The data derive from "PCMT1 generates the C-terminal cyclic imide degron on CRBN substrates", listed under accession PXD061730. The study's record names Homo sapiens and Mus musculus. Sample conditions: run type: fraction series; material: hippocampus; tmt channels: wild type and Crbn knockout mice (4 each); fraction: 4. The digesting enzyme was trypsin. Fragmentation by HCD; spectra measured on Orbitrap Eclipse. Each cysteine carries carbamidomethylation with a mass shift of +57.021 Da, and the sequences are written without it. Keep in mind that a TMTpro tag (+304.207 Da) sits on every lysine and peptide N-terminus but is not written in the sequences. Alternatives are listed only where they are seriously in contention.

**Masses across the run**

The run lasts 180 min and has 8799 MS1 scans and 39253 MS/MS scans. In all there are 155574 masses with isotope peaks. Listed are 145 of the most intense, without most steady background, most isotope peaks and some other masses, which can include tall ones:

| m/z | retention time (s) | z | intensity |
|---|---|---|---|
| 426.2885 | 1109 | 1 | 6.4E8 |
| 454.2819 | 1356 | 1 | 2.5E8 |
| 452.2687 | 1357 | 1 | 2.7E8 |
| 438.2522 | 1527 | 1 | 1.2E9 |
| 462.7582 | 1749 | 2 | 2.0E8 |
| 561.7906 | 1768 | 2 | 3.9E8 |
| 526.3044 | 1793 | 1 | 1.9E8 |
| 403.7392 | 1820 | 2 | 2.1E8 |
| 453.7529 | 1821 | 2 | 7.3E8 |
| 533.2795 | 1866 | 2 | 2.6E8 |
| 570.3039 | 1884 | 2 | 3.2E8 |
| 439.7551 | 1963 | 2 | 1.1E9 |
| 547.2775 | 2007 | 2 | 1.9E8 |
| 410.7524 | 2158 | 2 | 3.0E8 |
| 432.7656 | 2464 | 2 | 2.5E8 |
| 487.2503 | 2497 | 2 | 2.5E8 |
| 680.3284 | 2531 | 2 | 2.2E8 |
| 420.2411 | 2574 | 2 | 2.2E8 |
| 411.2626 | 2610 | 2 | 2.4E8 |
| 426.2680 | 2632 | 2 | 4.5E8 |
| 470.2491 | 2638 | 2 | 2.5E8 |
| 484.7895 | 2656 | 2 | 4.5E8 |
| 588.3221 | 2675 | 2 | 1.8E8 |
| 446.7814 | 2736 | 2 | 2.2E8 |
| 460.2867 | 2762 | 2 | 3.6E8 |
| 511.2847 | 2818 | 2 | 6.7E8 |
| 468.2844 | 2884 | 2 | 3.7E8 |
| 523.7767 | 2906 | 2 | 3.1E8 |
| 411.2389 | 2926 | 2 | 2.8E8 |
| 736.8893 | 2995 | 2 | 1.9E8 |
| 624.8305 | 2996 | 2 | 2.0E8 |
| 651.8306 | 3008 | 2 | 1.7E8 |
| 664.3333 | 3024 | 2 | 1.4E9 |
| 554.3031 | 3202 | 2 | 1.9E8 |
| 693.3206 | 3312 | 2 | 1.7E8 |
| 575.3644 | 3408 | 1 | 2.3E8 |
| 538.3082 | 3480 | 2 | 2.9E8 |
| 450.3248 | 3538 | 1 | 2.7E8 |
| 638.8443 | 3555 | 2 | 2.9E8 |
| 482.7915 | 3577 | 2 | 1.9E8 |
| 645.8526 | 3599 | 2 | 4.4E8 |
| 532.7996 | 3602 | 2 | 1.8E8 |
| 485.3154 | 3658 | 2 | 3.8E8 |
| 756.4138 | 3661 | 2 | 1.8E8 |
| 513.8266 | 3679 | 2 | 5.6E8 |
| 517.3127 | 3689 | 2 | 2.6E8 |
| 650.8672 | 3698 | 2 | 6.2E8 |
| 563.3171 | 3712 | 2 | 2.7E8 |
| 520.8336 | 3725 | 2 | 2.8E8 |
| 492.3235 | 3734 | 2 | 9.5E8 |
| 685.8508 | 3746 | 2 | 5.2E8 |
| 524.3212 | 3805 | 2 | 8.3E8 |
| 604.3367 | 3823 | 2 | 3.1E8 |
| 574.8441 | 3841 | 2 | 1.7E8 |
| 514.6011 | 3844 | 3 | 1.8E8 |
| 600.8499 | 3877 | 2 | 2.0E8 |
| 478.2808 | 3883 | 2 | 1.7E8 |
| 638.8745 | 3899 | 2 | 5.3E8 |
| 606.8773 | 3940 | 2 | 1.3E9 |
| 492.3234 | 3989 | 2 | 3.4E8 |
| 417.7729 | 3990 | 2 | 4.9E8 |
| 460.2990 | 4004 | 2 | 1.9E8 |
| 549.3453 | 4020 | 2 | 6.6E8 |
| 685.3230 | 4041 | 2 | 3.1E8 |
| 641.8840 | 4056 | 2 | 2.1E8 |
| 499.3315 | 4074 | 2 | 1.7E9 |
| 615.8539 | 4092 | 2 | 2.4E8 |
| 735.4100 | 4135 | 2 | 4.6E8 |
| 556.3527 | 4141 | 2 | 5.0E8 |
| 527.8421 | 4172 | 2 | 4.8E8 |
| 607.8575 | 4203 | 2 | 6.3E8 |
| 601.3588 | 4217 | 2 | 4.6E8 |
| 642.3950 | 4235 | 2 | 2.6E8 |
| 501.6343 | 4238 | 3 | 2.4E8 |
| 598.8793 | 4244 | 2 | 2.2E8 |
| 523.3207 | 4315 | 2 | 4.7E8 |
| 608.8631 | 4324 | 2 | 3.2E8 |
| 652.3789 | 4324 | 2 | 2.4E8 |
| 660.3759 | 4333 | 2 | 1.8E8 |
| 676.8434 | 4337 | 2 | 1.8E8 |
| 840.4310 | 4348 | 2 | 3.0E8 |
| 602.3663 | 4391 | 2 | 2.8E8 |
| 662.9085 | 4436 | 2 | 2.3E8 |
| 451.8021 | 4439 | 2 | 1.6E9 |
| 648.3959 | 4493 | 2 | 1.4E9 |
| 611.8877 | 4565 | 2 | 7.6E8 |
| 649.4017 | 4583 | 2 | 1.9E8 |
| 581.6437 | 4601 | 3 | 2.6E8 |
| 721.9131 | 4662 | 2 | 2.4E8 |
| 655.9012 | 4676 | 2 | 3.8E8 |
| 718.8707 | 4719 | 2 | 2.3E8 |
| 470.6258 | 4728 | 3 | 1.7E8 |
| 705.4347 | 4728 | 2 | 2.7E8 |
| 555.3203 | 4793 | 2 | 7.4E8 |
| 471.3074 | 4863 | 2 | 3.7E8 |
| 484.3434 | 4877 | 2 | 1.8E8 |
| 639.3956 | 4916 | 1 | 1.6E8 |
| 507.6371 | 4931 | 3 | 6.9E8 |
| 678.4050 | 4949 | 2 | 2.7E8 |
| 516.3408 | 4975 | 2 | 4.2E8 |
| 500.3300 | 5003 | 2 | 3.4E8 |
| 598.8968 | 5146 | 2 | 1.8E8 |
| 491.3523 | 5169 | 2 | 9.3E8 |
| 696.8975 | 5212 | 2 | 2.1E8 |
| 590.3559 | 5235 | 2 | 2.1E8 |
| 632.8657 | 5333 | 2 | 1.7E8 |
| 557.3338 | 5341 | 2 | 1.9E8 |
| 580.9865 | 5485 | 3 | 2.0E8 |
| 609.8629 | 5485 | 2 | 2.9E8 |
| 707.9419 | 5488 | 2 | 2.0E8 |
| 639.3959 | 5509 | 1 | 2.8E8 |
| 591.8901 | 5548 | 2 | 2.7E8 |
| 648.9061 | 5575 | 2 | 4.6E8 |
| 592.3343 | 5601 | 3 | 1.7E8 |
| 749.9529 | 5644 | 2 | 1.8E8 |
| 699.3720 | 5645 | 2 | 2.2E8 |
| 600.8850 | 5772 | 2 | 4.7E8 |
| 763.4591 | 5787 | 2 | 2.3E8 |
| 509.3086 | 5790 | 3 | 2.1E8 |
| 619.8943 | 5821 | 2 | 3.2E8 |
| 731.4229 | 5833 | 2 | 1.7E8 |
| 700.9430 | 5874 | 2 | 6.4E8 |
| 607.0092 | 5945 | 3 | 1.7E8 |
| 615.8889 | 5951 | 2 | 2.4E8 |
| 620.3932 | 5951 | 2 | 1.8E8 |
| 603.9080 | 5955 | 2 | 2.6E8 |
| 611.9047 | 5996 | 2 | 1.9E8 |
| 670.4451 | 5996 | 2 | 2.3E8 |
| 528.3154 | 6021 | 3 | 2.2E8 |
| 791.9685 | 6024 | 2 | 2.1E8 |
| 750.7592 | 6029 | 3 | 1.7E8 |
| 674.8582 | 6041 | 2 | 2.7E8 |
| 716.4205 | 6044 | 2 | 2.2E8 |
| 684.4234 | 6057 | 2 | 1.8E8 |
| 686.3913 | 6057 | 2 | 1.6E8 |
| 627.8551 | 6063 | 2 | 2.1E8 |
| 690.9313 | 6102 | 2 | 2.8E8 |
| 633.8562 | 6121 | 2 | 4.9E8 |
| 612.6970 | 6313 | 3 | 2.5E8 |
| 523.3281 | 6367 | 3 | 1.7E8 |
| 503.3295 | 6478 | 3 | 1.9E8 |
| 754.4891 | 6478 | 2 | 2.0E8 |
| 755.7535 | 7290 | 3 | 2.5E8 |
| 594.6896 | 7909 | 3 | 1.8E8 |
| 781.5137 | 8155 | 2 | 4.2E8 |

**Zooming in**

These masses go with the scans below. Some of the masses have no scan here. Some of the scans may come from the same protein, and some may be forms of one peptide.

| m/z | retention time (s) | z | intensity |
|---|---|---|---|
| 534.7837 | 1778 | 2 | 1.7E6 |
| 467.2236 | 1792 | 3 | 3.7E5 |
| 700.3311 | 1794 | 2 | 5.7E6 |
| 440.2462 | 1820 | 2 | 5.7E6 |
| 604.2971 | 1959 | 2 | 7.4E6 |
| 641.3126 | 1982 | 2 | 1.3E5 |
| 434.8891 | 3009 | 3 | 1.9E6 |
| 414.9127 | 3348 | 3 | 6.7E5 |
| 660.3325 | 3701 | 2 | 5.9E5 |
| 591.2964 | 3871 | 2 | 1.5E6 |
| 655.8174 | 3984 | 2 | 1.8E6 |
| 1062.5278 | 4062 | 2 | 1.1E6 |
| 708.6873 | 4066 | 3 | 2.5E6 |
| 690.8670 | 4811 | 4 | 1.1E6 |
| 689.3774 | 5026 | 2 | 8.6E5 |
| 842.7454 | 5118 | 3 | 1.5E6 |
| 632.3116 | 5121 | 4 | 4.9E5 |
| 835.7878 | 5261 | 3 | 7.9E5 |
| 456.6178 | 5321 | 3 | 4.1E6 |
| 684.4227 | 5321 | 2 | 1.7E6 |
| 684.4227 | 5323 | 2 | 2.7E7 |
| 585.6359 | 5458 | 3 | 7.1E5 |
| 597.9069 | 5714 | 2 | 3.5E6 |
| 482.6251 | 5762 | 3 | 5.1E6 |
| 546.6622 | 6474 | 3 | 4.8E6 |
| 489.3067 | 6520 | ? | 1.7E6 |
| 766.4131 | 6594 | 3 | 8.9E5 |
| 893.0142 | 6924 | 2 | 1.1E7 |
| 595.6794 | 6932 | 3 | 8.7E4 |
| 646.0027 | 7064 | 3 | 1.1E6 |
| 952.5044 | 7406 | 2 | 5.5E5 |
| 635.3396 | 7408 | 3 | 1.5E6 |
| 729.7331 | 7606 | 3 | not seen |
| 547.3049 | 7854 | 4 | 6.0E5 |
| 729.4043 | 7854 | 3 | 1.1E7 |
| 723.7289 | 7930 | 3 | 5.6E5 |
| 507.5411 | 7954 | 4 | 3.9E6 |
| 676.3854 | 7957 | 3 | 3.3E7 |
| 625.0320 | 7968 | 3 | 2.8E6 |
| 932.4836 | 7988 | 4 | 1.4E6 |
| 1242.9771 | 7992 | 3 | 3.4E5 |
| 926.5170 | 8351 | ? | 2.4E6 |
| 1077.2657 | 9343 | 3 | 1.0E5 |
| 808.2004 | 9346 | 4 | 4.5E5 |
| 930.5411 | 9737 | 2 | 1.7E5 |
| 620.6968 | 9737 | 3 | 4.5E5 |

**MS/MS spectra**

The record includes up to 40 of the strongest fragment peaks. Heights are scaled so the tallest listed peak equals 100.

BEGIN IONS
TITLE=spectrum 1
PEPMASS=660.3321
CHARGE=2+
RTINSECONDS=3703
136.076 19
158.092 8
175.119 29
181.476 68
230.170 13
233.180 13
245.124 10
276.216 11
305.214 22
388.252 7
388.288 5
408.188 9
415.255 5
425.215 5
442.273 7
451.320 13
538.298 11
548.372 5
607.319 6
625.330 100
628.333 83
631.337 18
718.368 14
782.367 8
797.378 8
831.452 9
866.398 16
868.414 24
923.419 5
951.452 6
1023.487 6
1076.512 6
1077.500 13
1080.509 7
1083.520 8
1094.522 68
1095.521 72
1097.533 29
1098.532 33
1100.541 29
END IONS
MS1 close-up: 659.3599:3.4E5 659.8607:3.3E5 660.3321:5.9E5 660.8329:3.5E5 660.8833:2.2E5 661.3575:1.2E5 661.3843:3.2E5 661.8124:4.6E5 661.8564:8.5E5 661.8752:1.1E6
Possible identities:
* M(ox)AGDSLYSR	0.99
Fragment matches: y1 +R at 175.119 | y3 +YS at 425.215 | y4 +L at 538.298 | y5 +S at 625.330 | y7 +GD at 797.378 | y8 +A at 868.414 | b5 at 782.367 | y1-17 at 158.092 | y2-17 at 245.124 | y3-17 at 408.188 | y5-18 at 607.319 | b4-64 at 631.337 | b5-64 at 718.368 | b6-64 at 831.452 | precursor-64^2+ at 628.333 | imm(Y) at 136.076 | tag ion at 305.214

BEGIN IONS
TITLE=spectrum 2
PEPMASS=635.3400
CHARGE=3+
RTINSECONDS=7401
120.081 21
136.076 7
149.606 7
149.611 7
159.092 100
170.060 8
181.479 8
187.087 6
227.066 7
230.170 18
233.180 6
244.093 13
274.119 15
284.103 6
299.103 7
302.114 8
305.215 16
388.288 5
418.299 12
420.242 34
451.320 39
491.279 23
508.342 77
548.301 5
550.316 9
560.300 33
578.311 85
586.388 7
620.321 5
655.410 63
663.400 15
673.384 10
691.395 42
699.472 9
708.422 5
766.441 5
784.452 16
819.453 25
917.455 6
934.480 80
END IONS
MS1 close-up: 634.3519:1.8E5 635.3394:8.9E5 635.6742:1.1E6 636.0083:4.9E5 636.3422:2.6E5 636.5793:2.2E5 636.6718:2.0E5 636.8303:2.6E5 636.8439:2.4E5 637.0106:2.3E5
Possible identities:
* DASLQDWEFGK	0.99
Fragment matches: y1 +K at 451.320 | y2 +G at 508.342 | y3 +F at 655.410 | y4 +E at 784.452 | b1 +D at 420.242 | b2 +A at 491.279 | b3 +S at 578.311 | b4 +L at 691.395 | b5 +Q at 819.453 | b6 +D at 934.480 | y4-18 at 766.441 | b3-18 at 560.300 | b4-18 at 673.384 | b6-17 at 917.455 | a3 at 550.316 | a4 at 663.400 | QD internal at 244.093 | DW-28 internal at 274.119 | DW internal at 302.114 | imm(F) at 120.081 | imm(W) at 159.092 | tag ion at 305.215

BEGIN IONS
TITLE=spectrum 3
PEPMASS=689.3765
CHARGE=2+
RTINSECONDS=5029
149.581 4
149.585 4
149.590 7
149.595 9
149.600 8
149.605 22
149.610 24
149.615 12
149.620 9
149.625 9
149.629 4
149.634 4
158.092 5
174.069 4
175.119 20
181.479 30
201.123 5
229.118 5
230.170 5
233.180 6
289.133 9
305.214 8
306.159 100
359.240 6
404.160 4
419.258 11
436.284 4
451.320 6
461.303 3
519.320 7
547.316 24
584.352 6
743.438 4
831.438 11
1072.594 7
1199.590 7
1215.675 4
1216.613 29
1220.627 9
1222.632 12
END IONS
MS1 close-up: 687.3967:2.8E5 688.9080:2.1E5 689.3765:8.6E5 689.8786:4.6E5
Possible identities:
* NQPVTLDMR	0.99
Fragment matches: y1 +R at 175.119 | y2 +M at 306.159 | y7 at 831.438 | b1 +N at 419.258 | b2 +Q at 547.316 | b4 +PV at 743.438 | b7 +TLD at 1072.594 | y1-17 at 158.092 | y2-17 at 289.133 | y3-17 at 404.160 | a2 at 519.320 | VT internal at 201.123 | LD internal at 229.118 | tag ion at 305.214

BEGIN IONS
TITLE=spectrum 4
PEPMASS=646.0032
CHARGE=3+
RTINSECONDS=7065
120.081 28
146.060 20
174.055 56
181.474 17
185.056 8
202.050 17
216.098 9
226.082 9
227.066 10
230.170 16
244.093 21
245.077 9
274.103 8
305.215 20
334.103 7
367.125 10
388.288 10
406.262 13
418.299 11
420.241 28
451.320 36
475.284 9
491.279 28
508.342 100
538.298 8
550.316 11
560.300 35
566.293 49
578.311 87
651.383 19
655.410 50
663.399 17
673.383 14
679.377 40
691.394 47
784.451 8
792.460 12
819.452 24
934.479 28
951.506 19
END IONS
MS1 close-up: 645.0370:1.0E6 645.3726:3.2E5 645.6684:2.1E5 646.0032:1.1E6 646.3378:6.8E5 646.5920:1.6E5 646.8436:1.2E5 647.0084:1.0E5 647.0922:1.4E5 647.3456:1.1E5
Compared with scan 2, this peptide measures about 31.99 Da heavier. The peaks in common include that scan's b3, b4, b5, b6, y1, y2, y3 and y4.
Possible identities:
* DASLQDW(diox)EFGK	0.90
Fragment matches: y1 +K at 451.320 | y2 +G at 508.342 | y3 +F at 655.410 | y4 +E at 784.451 | b1 +D at 420.241 | b2 +A at 491.279 | b3 +S at 578.311 | b4 +L at 691.394 | b5 +Q at 819.452 | b6 +D at 934.479 | b3-18 at 560.300 | b4-18 at 673.383 | a3 at 550.316 | a4 at 663.399 | QD-28 internal at 216.098 | QD internal at 244.093 | DW(diox) internal at 334.103 | imm(F) at 120.081 | tag ion at 305.215

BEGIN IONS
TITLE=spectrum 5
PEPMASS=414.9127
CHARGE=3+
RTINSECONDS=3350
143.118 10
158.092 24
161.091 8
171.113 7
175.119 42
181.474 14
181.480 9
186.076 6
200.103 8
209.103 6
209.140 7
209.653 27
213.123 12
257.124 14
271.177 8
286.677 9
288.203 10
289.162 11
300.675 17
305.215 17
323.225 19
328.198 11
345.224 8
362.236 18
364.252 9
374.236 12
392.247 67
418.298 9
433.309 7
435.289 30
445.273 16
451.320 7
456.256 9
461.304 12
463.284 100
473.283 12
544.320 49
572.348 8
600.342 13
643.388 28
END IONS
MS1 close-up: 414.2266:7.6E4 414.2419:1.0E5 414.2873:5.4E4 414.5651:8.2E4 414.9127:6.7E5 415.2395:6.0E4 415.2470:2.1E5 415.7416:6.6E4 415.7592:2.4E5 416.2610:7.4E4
Possible identities:
* SAHVAQGLR	0.99
Fragment matches: y1 +R at 175.119 | y2 +L at 288.203 | y3 +G at 345.224 | y4 +Q at 473.283 | y5 +A at 544.320 | y6 +V at 643.388 | b1 +S at 392.247 | b2 +A at 463.284 | b3 +H at 600.342 | b3^2+ at 300.675 | y1-17 at 158.092 | y2-17 at 271.177 | y3-17 at 328.198 | y4-17 at 456.256 | b2-18 at 445.273 | a1 at 364.252 | a2 at 435.289 | a3 at 572.348 | VA-28 internal at 143.118 | VA internal at 171.113 | AQ internal at 200.103 | AH internal at 209.103 | AQG internal at 257.124 | tag ion at 305.215

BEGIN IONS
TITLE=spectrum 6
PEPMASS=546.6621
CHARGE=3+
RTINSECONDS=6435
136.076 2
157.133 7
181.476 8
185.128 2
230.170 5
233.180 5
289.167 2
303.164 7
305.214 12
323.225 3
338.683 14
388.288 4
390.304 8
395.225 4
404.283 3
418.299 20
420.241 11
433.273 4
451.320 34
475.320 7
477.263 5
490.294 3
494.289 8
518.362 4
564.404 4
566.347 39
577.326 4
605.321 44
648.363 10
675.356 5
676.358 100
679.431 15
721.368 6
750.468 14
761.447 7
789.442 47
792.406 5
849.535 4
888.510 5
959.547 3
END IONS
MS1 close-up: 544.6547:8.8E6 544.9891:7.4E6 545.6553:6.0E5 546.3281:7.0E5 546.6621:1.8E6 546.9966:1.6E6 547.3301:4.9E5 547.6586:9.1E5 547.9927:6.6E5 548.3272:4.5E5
Possible identities:
* N(deam)GQALVALDK	0.99
Fragment matches: y1 +K at 451.320 | y2 +D at 566.347 | y3 +L at 679.431 | y4 +A at 750.468 | y5 +V at 849.535 | b1 +N(deam) at 420.241 | b2 +G at 477.263 | b3 +Q at 605.321 | b4 +A at 676.358 | b5 +L at 789.442 | b6 +V at 888.510 | b7 +A at 959.547 | a3 at 577.326 | a4 at 648.363 | a5 at 761.447 | AL-28 internal at 157.133 | AL internal at 185.128 | tag ion at 305.214

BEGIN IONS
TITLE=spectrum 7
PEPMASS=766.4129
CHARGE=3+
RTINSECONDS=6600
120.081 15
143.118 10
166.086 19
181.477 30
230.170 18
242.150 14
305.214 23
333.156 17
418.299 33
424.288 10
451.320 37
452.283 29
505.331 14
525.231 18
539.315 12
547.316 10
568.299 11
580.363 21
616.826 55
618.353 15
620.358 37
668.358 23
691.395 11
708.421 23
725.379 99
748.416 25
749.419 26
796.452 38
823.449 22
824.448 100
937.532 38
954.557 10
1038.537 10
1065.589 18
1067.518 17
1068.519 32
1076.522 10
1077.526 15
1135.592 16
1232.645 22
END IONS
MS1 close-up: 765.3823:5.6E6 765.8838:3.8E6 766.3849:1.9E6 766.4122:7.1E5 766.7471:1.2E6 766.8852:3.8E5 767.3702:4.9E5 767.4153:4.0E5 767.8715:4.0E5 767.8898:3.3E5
Possible identities:
* FSEGVLQPPSQDQEK	0.99
Fragment matches: y1 +K at 451.320 | y2 +E at 580.363 | y3 +Q at 708.421 | y4 +D at 823.449 | y6 +SQ at 1038.537 | y7 +P at 1135.592 | y7^2+ at 568.299 | y8 +P at 1232.645 | y8^2+ at 616.826 | b1 +F at 452.283 | b2 +S at 539.315 | b3 +E at 668.358 | b4 +G at 725.379 | b5 +V at 824.448 | b6 +L at 937.532 | b7 +Q at 1065.589 | y3-17 at 691.395 | a1 at 424.288 | a5 at 796.452 | LQ internal at 242.150 | PPSQD internal at 525.231 | imm(F) at 120.081 | tag ion at 305.214

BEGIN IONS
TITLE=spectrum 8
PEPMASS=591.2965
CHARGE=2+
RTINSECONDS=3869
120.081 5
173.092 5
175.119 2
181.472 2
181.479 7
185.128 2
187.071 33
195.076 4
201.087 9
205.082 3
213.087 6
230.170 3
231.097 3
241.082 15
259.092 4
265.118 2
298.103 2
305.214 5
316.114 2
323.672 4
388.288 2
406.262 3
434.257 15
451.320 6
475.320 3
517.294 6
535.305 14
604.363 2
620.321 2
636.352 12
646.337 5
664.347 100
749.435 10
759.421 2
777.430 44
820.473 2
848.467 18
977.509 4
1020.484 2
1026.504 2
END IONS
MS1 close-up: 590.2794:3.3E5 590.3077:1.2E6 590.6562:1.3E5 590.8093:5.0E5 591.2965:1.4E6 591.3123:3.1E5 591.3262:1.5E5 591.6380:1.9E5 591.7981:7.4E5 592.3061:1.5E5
Possible identities:
* ETELAEEG	0.99
Fragment matches: y2 +EG at 205.082 | b1 +E at 434.257 | b2 +T at 535.305 | b3 +E at 664.347 | b4 +L at 777.430 | b5 +A at 848.467 | b6 +E at 977.509 | y2-18 at 187.071 | y3-18 at 316.114 | b2-18 at 517.294 | b3-18 at 646.337 | b4-18 at 759.421 | a1 at 406.262 | a3 at 636.352 | a4 at 749.435 | a5 at 820.473 | AE-28 internal at 173.092 | LA internal at 185.128 | AE internal at 201.087 | TE-18 internal at 213.087 | TE internal at 231.097 | EE-18 internal at 241.082 | EE internal at 259.092 | tag ion at 305.214

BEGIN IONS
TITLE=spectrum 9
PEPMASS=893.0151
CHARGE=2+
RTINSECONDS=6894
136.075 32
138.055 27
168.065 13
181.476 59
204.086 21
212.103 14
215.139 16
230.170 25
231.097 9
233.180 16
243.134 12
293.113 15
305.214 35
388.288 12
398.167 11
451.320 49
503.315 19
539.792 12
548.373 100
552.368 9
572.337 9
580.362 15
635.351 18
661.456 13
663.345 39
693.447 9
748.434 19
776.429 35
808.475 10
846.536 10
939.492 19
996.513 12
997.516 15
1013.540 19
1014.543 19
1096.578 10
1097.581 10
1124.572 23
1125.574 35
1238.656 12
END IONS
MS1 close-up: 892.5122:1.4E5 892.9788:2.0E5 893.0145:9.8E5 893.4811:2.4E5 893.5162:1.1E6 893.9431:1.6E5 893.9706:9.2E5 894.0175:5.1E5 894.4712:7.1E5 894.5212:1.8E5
Possible identities:
* PTCLYGQLPK	0.99
Fragment matches: y1 +K at 451.320 | y2 +P at 548.373 | y3 +L at 661.456 | y5 +GQ at 846.536 | b2 +PT at 503.315 | b3 +C at 663.345 | b4 +L at 776.429 | b5 +Y at 939.492 | b6 +G at 996.513 | b7 +Q at 1124.572 | a3 at 635.351 | a4 at 748.434 | a7 at 1096.578 | imm(Y) at 136.075 | tag ion at 305.214 | b6 isotope at 997.516 | a7 isotope at 1097.581

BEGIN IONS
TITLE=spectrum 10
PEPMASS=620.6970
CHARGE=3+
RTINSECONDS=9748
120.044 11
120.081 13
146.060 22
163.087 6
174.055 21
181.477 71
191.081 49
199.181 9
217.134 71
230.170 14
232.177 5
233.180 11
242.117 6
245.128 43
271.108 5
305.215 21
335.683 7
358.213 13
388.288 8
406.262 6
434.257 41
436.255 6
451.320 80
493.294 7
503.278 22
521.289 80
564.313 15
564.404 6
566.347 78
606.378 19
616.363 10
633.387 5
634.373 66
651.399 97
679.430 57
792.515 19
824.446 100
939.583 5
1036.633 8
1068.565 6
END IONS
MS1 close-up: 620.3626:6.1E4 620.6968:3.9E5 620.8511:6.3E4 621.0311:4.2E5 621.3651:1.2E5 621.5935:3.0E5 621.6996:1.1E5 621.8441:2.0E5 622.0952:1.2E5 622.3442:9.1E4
Possible identities:
* ESLW(kyn)PFLIDK	0.90
Fragment matches: y1 +K at 451.320 | y2 +D at 566.347 | y3 +I at 679.430 | y4 +L at 792.515 | y5 +F at 939.583 | y6 +P at 1036.633 | b1 +E at 434.257 | b2 +S at 521.289 | b3 +L at 634.373 | b4 +W(kyn) at 824.446 | b6 +PF at 1068.565 | b2-18 at 503.278 | b3-18 at 616.363 | a1 at 406.262 | a2 at 493.294 | a3 at 606.378 | PF-28 internal at 217.134 | PF internal at 245.128 | PFL internal at 358.213 | imm(F) at 120.081 | tag ion at 305.215

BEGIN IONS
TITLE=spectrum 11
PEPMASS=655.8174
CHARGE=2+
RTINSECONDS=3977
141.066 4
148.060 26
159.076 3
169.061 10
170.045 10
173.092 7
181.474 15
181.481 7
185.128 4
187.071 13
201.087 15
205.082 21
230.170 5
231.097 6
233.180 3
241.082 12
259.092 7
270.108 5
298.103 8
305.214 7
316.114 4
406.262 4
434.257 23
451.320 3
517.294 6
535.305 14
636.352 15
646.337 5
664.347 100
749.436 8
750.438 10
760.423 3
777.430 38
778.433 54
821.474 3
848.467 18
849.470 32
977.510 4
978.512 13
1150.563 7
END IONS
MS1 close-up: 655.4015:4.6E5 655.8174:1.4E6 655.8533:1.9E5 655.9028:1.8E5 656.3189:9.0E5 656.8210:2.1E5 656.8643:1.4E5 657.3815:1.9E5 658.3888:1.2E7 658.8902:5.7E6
Against scan 8, the neutral mass is about 129.04 Da heavier. Shared peaks include that scan's b1, b2, b3, b4, b5 and b6.
Possible identities:
* ETELAEEGE	0.99
Fragment matches: y1 +E at 148.060 | y2 +G at 205.082 | b1 +E at 434.257 | b2 +T at 535.305 | b3 +E at 664.347 | b4 +L at 777.430 | b5 +A at 848.467 | b6 +E at 977.510 | y2-18 at 187.071 | y3-18 at 316.114 | b2-18 at 517.294 | b3-18 at 646.337 | a1 at 406.262 | a3 at 636.352 | a4 at 749.436 | AE-28 internal at 173.092 | LA internal at 185.128 | AE internal at 201.087 | TE internal at 231.097 | EE-18 internal at 241.082 | EE internal at 259.092 | tag ion at 305.214

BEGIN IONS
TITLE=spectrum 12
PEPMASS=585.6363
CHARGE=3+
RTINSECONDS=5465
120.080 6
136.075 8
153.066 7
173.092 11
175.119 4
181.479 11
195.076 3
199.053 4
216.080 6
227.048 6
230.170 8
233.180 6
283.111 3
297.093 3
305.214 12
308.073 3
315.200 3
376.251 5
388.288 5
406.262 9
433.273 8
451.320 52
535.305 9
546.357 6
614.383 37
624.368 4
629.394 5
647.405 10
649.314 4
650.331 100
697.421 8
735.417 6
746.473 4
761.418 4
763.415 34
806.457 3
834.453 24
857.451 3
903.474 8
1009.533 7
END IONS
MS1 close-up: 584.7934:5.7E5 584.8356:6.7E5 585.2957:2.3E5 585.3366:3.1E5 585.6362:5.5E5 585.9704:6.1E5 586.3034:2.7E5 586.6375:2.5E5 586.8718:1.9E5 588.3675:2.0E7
Possible identities:
* TEDLACM(ox)YK	0.99
Fragment matches: y1 +K at 451.320 | y2 +Y at 614.383 | y3 +M(ox) at 761.418 | b1 +T at 406.262 | b2 +E at 535.305 | b3 +D at 650.331 | b4 +L at 763.415 | b5 +A at 834.453 | y3-64 at 697.421 | y4-64 at 857.451 | a4 at 735.417 | a5 at 806.457 | CM(ox) internal at 308.073 | imm(Y) at 136.075 | tag ion at 305.214

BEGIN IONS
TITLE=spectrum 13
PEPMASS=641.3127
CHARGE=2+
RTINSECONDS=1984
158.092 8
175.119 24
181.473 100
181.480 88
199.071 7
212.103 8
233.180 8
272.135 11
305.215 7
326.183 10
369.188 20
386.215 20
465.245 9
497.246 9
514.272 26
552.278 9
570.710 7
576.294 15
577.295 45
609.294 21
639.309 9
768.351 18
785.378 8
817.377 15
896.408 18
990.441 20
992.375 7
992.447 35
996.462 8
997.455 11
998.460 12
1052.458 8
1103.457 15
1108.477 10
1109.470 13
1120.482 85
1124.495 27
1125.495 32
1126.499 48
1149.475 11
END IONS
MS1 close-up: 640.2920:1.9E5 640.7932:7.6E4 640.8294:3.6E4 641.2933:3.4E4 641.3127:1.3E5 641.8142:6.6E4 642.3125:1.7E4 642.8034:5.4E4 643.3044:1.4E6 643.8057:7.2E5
Possible identities:
* CSSEQPNR	0.99
Fragment matches: y1 +R at 175.119 | y3 +PN at 386.215 | y4 +Q at 514.272 | y7 +SSE at 817.377 | b1 +C at 465.245 | b2 +S at 552.278 | b3 +S at 639.309 | b4 +E at 768.351 | b5 +Q at 896.408 | y1-17 at 158.092 | y2-17 at 272.135 | y3-17 at 369.188 | y4-17 at 497.246 | tag ion at 305.215

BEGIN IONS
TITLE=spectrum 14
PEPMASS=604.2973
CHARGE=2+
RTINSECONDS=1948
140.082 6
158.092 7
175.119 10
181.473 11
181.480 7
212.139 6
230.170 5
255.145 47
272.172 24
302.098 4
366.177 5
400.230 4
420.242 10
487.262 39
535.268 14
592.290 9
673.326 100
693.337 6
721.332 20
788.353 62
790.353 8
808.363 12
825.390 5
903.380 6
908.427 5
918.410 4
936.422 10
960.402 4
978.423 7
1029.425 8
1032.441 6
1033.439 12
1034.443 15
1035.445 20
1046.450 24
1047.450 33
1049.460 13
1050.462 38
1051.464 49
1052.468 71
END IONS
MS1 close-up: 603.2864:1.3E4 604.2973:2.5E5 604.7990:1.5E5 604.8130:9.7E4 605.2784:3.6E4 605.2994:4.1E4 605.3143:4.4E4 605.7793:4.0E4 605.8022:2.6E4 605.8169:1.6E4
Possible identities:
* DDGESQPR	0.99
Fragment matches: y1 +R at 175.119 | y2 +P at 272.172 | y3 +Q at 400.230 | y4 +S at 487.262 | y6 +GE at 673.326 | y7 +D at 788.353 | b1 +D at 420.242 | b2 +D at 535.268 | b3 +G at 592.290 | b4 +E at 721.332 | b5 +S at 808.363 | b6 +Q at 936.422 | y1-17 at 158.092 | y2-17 at 255.145 | b5-18 at 790.353 | b6-18 at 918.410 | a4 at 693.337 | a6 at 908.427 | DGE internal at 302.098

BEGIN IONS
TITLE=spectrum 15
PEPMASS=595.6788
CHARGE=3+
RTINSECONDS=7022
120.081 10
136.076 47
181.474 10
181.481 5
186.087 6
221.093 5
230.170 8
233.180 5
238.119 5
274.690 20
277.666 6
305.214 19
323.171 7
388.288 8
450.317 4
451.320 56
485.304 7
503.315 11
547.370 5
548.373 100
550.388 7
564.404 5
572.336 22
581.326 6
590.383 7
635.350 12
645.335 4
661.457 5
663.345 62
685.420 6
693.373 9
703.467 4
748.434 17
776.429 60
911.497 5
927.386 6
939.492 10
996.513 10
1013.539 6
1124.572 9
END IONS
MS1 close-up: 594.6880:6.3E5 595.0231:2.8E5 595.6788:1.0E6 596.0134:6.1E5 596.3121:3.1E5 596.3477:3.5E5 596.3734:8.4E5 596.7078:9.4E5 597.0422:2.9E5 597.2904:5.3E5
Same neutral mass as scan 9, at another charge, but 2 min later. The peaks in common include scan 9's b3, b4, b5, b6, b7, y1, y2 and y3.
Possible identities:
* PTCLYGQLPK	0.99
Fragment matches: y1 +K at 451.320 | y2 +P at 548.373 | y2^2+ at 274.690 | y3 +L at 661.457 | b2 +PT at 503.315 | b3 +C at 663.345 | b4 +L at 776.429 | b5 +Y at 939.492 | b6 +G at 996.513 | b7 +Q at 1124.572 | b2-18 at 485.304 | b3-18 at 645.335 | a3 at 635.350 | a4 at 748.434 | a5 at 911.497 | GQ internal at 186.087 | YG internal at 221.093 | imm(Y) at 136.076 | tag ion at 305.214

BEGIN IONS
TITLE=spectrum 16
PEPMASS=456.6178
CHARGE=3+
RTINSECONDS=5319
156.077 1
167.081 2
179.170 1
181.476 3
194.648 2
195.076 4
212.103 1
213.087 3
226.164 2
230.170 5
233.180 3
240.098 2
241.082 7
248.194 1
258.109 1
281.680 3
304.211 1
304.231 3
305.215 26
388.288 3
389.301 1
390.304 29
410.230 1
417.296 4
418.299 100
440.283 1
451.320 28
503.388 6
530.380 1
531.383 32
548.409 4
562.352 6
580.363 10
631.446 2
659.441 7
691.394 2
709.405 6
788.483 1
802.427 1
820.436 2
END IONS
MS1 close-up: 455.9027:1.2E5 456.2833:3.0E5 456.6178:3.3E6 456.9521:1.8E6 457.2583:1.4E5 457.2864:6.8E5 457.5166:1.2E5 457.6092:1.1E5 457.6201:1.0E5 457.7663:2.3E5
Possible identities:
* LIGAEEK	0.85
* LLGAEEK	0.05
Leucine and isoleucine cannot be told apart here.
Fragment matches (top candidate): y1 +K at 451.320 | y1^2+ at 226.164 | y2 +E at 580.363 | y3 +E at 709.405 | b1 +L at 418.299 | b2 +I at 531.383 | b4 +GA at 659.441 | b5 +E at 788.483 | y2-18 at 562.352 | y2-18^2+ at 281.680 | y3-18 at 691.394 | y5-17 at 820.436 | y5-18^2+ at 410.230 | a1 at 390.304 | a2 at 503.388 | a4 at 631.446 | GAE-18 internal at 240.098 | GAE internal at 258.109 | tag ion at 305.215

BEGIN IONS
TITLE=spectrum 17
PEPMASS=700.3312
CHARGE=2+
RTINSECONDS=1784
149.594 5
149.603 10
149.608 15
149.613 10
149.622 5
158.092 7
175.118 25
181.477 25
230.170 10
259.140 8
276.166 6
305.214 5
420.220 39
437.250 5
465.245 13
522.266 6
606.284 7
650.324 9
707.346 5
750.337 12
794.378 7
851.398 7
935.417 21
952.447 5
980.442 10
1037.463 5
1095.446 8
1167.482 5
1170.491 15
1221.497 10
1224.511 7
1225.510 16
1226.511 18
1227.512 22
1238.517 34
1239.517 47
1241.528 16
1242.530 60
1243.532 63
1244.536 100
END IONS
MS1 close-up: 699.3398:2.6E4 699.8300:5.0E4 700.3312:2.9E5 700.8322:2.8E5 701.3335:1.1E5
Possible identities:
* CGQGSGEGSTR	0.99
Fragment matches: y1 +R at 175.118 | y2 +T at 276.166 | y4 +GS at 420.220 | y6 +GE at 606.284 | y8 +GS at 750.337 | y10 +GQ at 935.417 | b1 +C at 465.245 | b2 +G at 522.266 | b3 +Q at 650.324 | b4 +G at 707.346 | b5 +S at 794.378 | b6 +G at 851.398 | b7 +E at 980.442 | b8 +G at 1037.463 | y1-17 at 158.092 | y2-17 at 259.140 | a1 at 437.250 | a7 at 952.447 | tag ion at 305.214

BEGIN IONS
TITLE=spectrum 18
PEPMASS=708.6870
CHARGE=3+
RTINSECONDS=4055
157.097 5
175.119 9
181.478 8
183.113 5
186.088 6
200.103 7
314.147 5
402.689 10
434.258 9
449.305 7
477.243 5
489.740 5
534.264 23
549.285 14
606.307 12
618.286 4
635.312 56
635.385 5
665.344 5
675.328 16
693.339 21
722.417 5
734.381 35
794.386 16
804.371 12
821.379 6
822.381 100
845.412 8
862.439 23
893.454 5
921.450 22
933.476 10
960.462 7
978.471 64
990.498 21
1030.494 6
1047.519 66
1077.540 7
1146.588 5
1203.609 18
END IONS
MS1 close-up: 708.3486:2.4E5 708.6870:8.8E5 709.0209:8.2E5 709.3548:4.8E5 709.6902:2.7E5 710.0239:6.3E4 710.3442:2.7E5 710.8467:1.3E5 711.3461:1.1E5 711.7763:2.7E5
Possible identities:
* EDGSEVGVGGAQVTGSNTR	0.99
Fragment matches: y1 +R at 175.119 | y4 +SNT at 477.243 | y5 +G at 534.264 | y6 +T at 635.312 | y7 +V at 734.381 | y8 +Q at 862.439 | y9 +A at 933.476 | y10 +G at 990.498 | y11 +G at 1047.519 | y12 +V at 1146.588 | y13 +G at 1203.609 | b1 +E at 434.258 | b2 +D at 549.285 | b3 +G at 606.307 | b4 +S at 693.339 | b5 +E at 822.381 | b6 +V at 921.450 | b7 +G at 978.471 | b8 +V at 1077.540 | y6-17 at 618.286 | y8-17 at 845.412 | y11-17 at 1030.494 | b4-18 at 675.328 | b5-18 at 804.371 | b7-18 at 960.462 | a4 at 665.344 | a5 at 794.386 | a6 at 893.454 | VG internal at 157.097 | GGA internal at 186.088 | AQ internal at 200.103 | GGAQ internal at 314.147

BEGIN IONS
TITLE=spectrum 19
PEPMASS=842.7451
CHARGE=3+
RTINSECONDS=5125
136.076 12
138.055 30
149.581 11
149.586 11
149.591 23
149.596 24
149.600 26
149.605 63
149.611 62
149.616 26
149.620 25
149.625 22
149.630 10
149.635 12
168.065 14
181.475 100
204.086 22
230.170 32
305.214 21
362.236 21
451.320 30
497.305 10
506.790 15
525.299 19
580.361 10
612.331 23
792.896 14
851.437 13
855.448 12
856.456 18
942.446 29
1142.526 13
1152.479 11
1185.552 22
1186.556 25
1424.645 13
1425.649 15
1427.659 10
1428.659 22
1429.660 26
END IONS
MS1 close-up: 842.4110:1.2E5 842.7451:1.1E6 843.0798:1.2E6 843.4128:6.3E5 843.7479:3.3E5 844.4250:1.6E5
Possible identities:
* GYSSQDAEEQDREFEK	0.99
Fragment matches: y1 +K at 451.320 | y2 +E at 580.361 | y5^2+ +REF at 506.790 | y10^2+ at 792.896 | b1 +G at 362.236 | b2 +Y at 525.299 | b3 +S at 612.331 | b6 +SQD at 942.446 | b8 +AE at 1142.526 | a2 at 497.305 | imm(Y) at 136.076 | tag ion at 305.214

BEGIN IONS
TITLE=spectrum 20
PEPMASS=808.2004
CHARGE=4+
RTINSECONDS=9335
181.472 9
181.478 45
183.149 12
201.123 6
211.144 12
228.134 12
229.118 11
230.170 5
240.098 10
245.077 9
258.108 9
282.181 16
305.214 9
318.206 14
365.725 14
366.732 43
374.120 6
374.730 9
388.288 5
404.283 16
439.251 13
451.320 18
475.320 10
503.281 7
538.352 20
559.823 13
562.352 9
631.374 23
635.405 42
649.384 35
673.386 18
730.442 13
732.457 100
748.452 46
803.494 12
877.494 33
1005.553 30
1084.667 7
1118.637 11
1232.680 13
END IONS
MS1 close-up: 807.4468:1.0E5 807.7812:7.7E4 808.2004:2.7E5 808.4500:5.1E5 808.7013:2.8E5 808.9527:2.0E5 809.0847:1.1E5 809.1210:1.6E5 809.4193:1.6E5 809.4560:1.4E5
Possible identities:
* VASSVEQLNIIEDEVSQPLAAPPSK	0.99
Fragment matches: y1 +K at 451.320 | y2 +S at 538.352 | y3 +P at 635.405 | y3^2+ at 318.206 | y4 +P at 732.457 | y4^2+ at 366.732 | y5 +A at 803.494 | y8 +PLA at 1084.667 | b1 +V at 404.283 | b2 +A at 475.320 | b3 +S at 562.352 | b4 +S at 649.384 | b5 +V at 748.452 | b6 +E at 877.494 | b7 +Q at 1005.553 | b8 +L at 1118.637 | b9 +N at 1232.680 | b4-18 at 631.374 | b5-18 at 730.442 | PL-28 internal at 183.149 | VE-28 internal at 201.123 | PL internal at 211.144 | LN internal at 228.134 | VE internal at 229.118 | EQ-18 internal at 240.098 | ED internal at 245.077 | EQ internal at 258.108 | PLA internal at 282.181 | EDE internal at 374.120 | tag ion at 305.214

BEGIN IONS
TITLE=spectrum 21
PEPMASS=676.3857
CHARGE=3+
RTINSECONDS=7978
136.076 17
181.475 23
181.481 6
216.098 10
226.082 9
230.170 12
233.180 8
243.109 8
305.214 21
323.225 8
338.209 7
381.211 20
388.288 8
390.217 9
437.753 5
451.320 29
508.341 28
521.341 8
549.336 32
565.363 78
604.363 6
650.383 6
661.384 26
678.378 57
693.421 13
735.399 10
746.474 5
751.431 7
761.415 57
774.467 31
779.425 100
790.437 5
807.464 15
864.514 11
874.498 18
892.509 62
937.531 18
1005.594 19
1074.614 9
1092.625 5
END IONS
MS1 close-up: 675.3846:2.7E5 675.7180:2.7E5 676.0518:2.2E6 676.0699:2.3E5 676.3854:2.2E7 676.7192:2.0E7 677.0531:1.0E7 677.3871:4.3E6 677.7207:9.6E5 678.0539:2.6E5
Possible identities:
* PFETLLSQNQGGK	0.99
Fragment matches: y1 +K at 451.320 | y2 +G at 508.341 | y3 +G at 565.363 | y4 +Q at 693.421 | y5 +N at 807.464 | b2 +PF at 549.336 | b3 +E at 678.378 | b4 +T at 779.425 | b5 +L at 892.509 | b6 +L at 1005.594 | b7 +S at 1092.625 | y5-17 at 790.437 | b4-18 at 761.415 | b5-18 at 874.498 | b7-18 at 1074.614 | a2 at 521.341 | a3 at 650.383 | a4 at 751.431 | a5 at 864.514 | SQ internal at 216.098 | QN internal at 243.109 | tag ion at 305.214

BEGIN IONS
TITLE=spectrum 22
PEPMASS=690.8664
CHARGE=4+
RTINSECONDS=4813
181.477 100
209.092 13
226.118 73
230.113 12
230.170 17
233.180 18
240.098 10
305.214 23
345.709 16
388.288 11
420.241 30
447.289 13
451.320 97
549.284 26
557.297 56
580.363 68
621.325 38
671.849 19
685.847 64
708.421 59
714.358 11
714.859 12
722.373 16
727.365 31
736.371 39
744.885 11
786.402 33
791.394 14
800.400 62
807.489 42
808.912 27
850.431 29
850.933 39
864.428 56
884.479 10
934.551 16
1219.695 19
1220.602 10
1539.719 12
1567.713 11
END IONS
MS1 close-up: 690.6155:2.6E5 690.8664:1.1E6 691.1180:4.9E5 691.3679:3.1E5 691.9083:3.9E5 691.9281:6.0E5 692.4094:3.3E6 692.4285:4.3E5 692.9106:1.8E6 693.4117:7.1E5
Possible identities:
* DEPVRPDQETQQPQVQEK as its M+1 isotope	0.99
Fragment matches: y1 +K at 451.320 | y2 +E at 580.363 | y3 +Q at 708.421 | y4 +V at 807.489 | b1 +D at 420.241 | b2 +E at 549.284 | b7^2+ at 557.297 | b8^2+ +Q at 621.325 | b9^2+ +E at 685.847 | b10^2+ +T at 736.371 | b11^2+ +Q at 800.400 | b12^2+ +Q at 864.428 | y3-18^2+ at 345.709 | b5-17 at 884.479 | b10-18^2+ at 727.365 | b11-18^2+ at 791.394 | QP internal at 226.118 | TQ internal at 230.113 | tag ion at 305.214

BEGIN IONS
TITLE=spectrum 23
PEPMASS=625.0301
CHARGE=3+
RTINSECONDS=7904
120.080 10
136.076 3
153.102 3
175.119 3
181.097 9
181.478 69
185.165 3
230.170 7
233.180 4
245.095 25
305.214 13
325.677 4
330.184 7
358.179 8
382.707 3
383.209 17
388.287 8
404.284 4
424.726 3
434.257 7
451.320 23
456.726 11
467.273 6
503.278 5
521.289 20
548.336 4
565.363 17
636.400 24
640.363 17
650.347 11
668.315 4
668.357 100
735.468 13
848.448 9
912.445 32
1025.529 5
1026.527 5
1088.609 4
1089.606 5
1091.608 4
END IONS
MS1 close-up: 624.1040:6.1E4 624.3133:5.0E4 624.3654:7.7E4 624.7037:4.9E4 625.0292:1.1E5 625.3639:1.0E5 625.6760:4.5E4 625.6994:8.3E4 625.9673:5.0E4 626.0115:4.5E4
Possible identities:
* ESFPM(ox)ILVANK	0.99
Fragment matches: y1 +K at 451.320 | y2 +N at 565.363 | y3 +A at 636.400 | y4 +V at 735.468 | b1 +E at 434.257 | b2 +S at 521.289 | b3 +F at 668.357 | b5 +PM(ox) at 912.445 | b6 +I at 1025.529 | y2-17 at 548.336 | b2-18 at 503.278 | b3-18 at 650.347 | b5-64 at 848.448 | a3 at 640.363 | PM(ox) internal at 245.095 | PM(ox)I internal at 358.179 | imm(F) at 120.080 | tag ion at 305.214 | b6 isotope at 1026.527

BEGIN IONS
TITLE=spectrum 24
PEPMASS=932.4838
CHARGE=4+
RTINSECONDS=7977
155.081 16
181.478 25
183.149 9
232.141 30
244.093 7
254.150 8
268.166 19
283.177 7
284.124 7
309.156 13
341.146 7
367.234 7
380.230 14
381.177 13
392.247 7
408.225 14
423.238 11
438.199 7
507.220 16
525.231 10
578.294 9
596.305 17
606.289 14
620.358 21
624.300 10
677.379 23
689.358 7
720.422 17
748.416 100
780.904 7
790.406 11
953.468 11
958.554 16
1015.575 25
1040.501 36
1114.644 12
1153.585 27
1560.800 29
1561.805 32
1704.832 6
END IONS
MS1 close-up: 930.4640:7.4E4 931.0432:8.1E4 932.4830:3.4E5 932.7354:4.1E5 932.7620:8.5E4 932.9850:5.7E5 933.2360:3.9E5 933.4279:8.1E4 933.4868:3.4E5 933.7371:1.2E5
Possible identities:
* SLDGAPIGVVDQSPPGEGSVPGPGVISYTTIQDGR	0.90
Fragment matches: y2 +GR at 232.141 | y6 at 689.358 | y7 +T at 790.406 | y8 +Y at 953.468 | y9 +S at 1040.501 | y10 +I at 1153.585 | y15 at 1560.800 | y15^2+ at 780.904 | b1 +S at 392.247 | b3 +LD at 620.358 | b4 +G at 677.379 | b5 +A at 748.416 | b7 +PI at 958.554 | b8 +G at 1015.575 | b9 +V at 1114.644 | a5 at 720.422 | PG internal at 155.081 | DQ internal at 244.093 | VPG internal at 254.150 | PIG internal at 268.166 | PGE internal at 284.124 | PGPG internal at 309.156 | DGAP internal at 341.146 | PIGV internal at 367.234 | PPGE internal at 381.177 | PGPGV internal at 408.225 | PPGEG internal at 438.199 | PPGEGS internal at 525.231 | y15 isotope at 1561.805

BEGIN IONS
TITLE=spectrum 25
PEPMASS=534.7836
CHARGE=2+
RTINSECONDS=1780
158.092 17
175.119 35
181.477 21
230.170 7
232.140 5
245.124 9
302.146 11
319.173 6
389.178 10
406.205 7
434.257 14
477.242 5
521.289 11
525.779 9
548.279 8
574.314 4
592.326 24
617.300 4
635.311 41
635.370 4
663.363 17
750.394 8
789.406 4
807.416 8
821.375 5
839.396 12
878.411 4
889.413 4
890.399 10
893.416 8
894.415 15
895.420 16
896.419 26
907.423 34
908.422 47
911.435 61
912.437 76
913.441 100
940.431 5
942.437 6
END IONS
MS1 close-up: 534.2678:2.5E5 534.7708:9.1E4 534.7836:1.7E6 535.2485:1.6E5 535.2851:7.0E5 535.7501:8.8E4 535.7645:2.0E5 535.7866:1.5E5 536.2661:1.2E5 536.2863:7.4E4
Possible identities:
* ESAASGSR	0.99
Fragment matches: y1 +R at 175.119 | y3 +GS at 319.173 | y4 +S at 406.205 | y5 +A at 477.242 | y6 +A at 548.279 | y7 +S at 635.311 | b1 +E at 434.257 | b2 +S at 521.289 | b3 +A at 592.326 | b4 +A at 663.363 | b5 +S at 750.394 | b6 +G at 807.416 | y1-17 at 158.092 | y2-17 at 245.124 | y3-17 at 302.146 | y4-17 at 389.178 | y7-18 at 617.300 | b3-18 at 574.314 | b6-18 at 789.406 | a4 at 635.370 | precursor-18^2+ at 525.779

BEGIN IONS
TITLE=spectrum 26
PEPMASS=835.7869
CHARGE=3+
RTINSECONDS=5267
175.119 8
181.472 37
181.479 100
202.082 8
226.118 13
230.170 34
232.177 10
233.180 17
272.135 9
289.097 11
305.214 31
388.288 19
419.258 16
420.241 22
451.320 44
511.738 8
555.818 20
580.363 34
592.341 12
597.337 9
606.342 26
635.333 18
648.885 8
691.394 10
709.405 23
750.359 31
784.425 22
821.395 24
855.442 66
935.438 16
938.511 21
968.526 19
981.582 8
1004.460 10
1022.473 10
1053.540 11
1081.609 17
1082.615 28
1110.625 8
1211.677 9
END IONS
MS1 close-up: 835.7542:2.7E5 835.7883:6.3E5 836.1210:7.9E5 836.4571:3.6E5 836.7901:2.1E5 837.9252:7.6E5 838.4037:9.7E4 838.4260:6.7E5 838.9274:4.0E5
Possible identities:
* DKEETIQDTQEEK	0.99
Fragment matches: y1 +K at 451.320 | y2 +E at 580.363 | y3 +E at 709.405 | y5 +TQ at 938.511 | y6 +D at 1053.540 | b1 +D at 420.241 | b3 +KE at 981.582 | b4 +E at 1110.625 | b4^2+ at 555.818 | b5 +T at 1211.677 | b5^2+ at 606.342 | b8^2+ +IQD at 784.425 | y3-18 at 691.394 | b5-18^2+ at 597.337 | tag ion at 305.214

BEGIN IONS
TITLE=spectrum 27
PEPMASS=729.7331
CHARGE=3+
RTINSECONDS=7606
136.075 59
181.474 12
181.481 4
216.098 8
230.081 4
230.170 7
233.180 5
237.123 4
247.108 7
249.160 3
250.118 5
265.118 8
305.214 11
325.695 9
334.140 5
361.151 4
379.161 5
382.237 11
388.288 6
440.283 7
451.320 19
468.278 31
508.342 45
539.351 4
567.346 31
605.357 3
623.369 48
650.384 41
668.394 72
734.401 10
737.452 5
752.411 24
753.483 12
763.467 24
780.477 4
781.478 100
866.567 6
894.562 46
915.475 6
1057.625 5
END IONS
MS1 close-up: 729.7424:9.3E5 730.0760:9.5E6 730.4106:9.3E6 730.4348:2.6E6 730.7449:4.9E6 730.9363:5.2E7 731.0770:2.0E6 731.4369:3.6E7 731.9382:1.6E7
Possible identities:
* YVTLIYTNYEN(deam)GK	0.99
Fragment matches: y1 +K at 451.320 | y2 +G at 508.342 | y3 +N(deam) at 623.369 | y4 +E at 752.411 | y5 +Y at 915.475 | b1 +Y at 468.278 | b2 +V at 567.346 | b3 +T at 668.394 | b4 +L at 781.478 | b5 +I at 894.562 | b6 +Y at 1057.625 | y3-18 at 605.357 | y4-18 at 734.401 | b3-18 at 650.384 | b4-18 at 763.467 | a1 at 440.283 | a2 at 539.351 | a4 at 753.483 | a5 at 866.567 | TN internal at 216.098 | YT-28 internal at 237.123 | YT-18 internal at 247.108 | YT internal at 265.118 | YTN-18 internal at 361.151 | YTN internal at 379.161 | imm(Y) at 136.075 | tag ion at 305.214

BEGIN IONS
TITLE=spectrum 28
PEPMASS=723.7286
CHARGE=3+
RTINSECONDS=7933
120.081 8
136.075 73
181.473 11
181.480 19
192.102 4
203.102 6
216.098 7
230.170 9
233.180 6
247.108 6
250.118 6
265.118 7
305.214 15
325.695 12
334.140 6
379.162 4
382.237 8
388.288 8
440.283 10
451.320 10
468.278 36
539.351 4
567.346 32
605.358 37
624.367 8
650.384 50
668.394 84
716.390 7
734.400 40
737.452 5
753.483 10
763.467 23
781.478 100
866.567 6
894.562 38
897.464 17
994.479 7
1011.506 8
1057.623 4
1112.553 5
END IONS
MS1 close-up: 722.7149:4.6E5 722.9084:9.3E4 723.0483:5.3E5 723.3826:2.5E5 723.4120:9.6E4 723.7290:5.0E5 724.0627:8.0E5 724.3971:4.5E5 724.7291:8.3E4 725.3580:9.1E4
Compared with scan 27, this peptide measures about 18.01 Da lighter. The peaks in common include scan 27's b1, b2, b3, b4, b5, b6 and y1. Moved by the same mass: scan 27's y3 to 605.358, y4 to 734.400, y5 to 897.464.
Possible identities:
* YVTLIYTNYEN(-nh3)GK	0.75
Fragment matches: y1 +K at 451.320 | y3 +N(-nh3)G at 605.358 | y4 +E at 734.400 | y5 +Y at 897.464 | y6 +N at 1011.506 | y7 +T at 1112.553 | b1 +Y at 468.278 | b2 +V at 567.346 | b3 +T at 668.394 | b4 +L at 781.478 | b5 +I at 894.562 | b6 +Y at 1057.623 | y4-18 at 716.390 | y6-17 at 994.479 | b3-18 at 650.384 | b4-18 at 763.467 | a1 at 440.283 | a2 at 539.351 | a4 at 753.483 | a5 at 866.567 | TN internal at 216.098 | YT-18 internal at 247.108 | YT internal at 265.118 | YTN internal at 379.162 | imm(Y) at 136.075 | tag ion at 305.214

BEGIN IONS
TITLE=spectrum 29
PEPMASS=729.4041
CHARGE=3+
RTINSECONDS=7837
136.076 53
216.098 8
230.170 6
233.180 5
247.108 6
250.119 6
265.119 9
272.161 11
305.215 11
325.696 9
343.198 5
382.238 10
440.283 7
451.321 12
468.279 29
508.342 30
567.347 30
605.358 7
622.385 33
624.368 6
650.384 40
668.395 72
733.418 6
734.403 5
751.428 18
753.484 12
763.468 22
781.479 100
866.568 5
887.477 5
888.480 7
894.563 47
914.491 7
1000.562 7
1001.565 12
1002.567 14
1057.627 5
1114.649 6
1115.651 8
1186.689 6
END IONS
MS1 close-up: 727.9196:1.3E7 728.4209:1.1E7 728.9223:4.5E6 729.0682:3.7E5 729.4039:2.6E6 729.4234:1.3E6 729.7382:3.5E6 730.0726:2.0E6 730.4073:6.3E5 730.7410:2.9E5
Compared with scan 27, the neutral mass is about 0.99 Da lighter. Recurring here: that scan's b1, b2, b3, b4, b5, b6, y1 and y2. Moved by the same mass: scan 27's y3 to 622.385, y4 to 751.428, y5 to 914.491.
Possible identities:
* YVTLIYTNYENGK	0.99
Fragment matches: y1 +K at 451.321 | y2 +G at 508.342 | y3 +N at 622.385 | y4 +E at 751.428 | y5 +Y at 914.491 | b1 +Y at 468.279 | b2 +V at 567.347 | b3 +T at 668.395 | b4 +L at 781.479 | b5 +I at 894.563 | b6 +Y at 1057.627 | y3-17 at 605.358 | y4-18 at 733.418 | y4-17 at 734.403 | b3-18 at 650.384 | b4-18 at 763.468 | a1 at 440.283 | a4 at 753.484 | a5 at 866.568 | TN internal at 216.098 | YT-18 internal at 247.108 | YT internal at 265.119 | imm(Y) at 136.076 | tag ion at 305.215

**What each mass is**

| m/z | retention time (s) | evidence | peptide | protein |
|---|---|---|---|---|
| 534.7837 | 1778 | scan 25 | ESAASGSR | Tnks1bp1 |
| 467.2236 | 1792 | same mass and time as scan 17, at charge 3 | CGQGSGEGSTR | Tnks1bp1 |
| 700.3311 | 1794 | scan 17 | CGQGSGEGSTR | Tnks1bp1 |
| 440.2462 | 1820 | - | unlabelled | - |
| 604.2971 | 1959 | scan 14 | DDGESQPR | Tnks1bp1 |
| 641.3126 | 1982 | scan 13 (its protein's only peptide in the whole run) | CSSEQPNR | Dstyk (rests on one peptide) |
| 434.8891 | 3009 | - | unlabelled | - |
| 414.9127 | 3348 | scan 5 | SAHVAQGLR | Ablim2 |
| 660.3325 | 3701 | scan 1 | M(ox)AGDSLYSR | Ablim2 |
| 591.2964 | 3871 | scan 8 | ETELAEEG | Epb41l2 |
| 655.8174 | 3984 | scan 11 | ETELAEEGE | Epb41l2 |
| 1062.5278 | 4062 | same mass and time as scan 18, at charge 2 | EDGSEVGVGGAQVTGSNTR | Cul3 |
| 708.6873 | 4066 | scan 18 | EDGSEVGVGGAQVTGSNTR | Cul3 |
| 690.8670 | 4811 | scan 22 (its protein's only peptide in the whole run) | DEPVRPDQETQQPQVQEK as its M+1 isotope | Tp53bp1 (rests on one peptide) |
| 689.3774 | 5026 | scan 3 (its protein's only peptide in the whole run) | NQPVTLDMR | Mb21d2 (rests on one peptide) |
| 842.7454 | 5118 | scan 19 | GYSSQDAEEQDREFEK | Tnks1bp1 |
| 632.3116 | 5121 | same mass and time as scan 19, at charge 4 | GYSSQDAEEQDREFEK | Tnks1bp1 |
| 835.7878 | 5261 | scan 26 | DKEETIQDTQEEK | Epb41l2 |
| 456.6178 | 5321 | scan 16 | LIGAEEK | Aplp2 (or a close relative) |
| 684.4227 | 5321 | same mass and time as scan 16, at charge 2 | LIGAEEK | Aplp2 (or a close relative) |
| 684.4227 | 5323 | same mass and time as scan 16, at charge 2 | LIGAEEK | Aplp2 (or a close relative) |
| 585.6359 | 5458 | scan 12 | TEDLACM(ox)YK | Cul3 |
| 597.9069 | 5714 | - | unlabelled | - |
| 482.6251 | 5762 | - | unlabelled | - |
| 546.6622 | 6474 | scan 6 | N(deam)GQALVALDK | Ablim2 |
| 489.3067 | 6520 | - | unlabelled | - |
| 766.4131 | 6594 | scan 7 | FSEGVLQPPSQDQEK | Tnks1bp1 |
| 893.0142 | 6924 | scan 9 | PTCLYGQLPK | Gstp1 (or a close relative) |
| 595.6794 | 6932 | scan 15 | PTCLYGQLPK | Gstp1 (or a close relative) |
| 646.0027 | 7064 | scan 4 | DASLQDW(diox)EFGK | Tnks1bp1 |
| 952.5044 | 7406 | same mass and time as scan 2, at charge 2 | DASLQDWEFGK | Tnks1bp1 |
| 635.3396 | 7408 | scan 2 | DASLQDWEFGK | Tnks1bp1 |
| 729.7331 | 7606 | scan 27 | YVTLIYTNYEN(deam)GK | Gstp1 |
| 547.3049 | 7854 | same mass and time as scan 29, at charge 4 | YVTLIYTNYENGK | Gstp1 |
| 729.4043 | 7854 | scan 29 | YVTLIYTNYENGK | Gstp1 |
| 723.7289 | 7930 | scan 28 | YVTLIYTNYEN(-nh3)GK (uncertain) | Gstp1, if the peptide is right |
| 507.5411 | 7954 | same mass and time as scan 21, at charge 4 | PFETLLSQNQGGK | Gstp1 (or a close relative) |
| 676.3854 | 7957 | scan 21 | PFETLLSQNQGGK | Gstp1 (or a close relative) |
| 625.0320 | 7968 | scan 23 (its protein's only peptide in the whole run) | ESFPM(ox)ILVANK | Mras (rests on one peptide) |
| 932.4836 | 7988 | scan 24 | SLDGAPIGVVDQSPPGEGSVPGPGVISYTTIQDGR | Epb41l2 |
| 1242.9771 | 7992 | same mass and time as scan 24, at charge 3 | SLDGAPIGVVDQSPPGEGSVPGPGVISYTTIQDGR | Epb41l2 |
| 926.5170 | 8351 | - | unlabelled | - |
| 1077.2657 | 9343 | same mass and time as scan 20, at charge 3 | VASSVEQLNIIEDEVSQPLAAPPSK | Pitpnm2 |
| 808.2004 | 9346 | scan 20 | VASSVEQLNIIEDEVSQPLAAPPSK | Pitpnm2 |
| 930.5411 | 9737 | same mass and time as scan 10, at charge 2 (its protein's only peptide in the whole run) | ESLW(kyn)PFLIDK | Mat2b (rests on one peptide) |
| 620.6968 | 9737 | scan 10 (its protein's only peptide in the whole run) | ESLW(kyn)PFLIDK | Mat2b (rests on one peptide) |

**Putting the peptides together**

- Scans 1, 5 and 6: 3 peptides of Actin-binding LIM protein 2 (Ablim2, Q8BL65). These scans cover residues 143-151, 162-171 and 499-507 of its 612 residues.
- Scans 2, 4, 7, 14, 17, 19 and 25: 6 peptides of 182 kDa tankyrase-1-binding protein (Tnks1bp1, P58871). These scans cover residues 428-442, 560-567, 779-789, 874-884, 909-924 and 1462-1469 of its 1720 residues.
- Scans 8, 11, 24 and 26: 4 peptides of Band 4.1-like protein 2 (Epb41l2, O70318). These scans cover residues 165-177, 543-577 and 979-987 of its 988 residues.
- Scans 9, 15, 21, 27 and 29: 3 peptides of Glutathione S-transferase P 1 (Gstp1, P19157). These scans cover residues 46-55, 104-116 and 129-141 of its 210 residues. 2 of the peptides could also come from a close relative. Scan 28 may belong here too.
- Scans 12 and 18: 2 peptides of Cullin-3 (Cul3, Q9JLV5). These scans cover residues 293-301 and 570-588 of its 768 residues.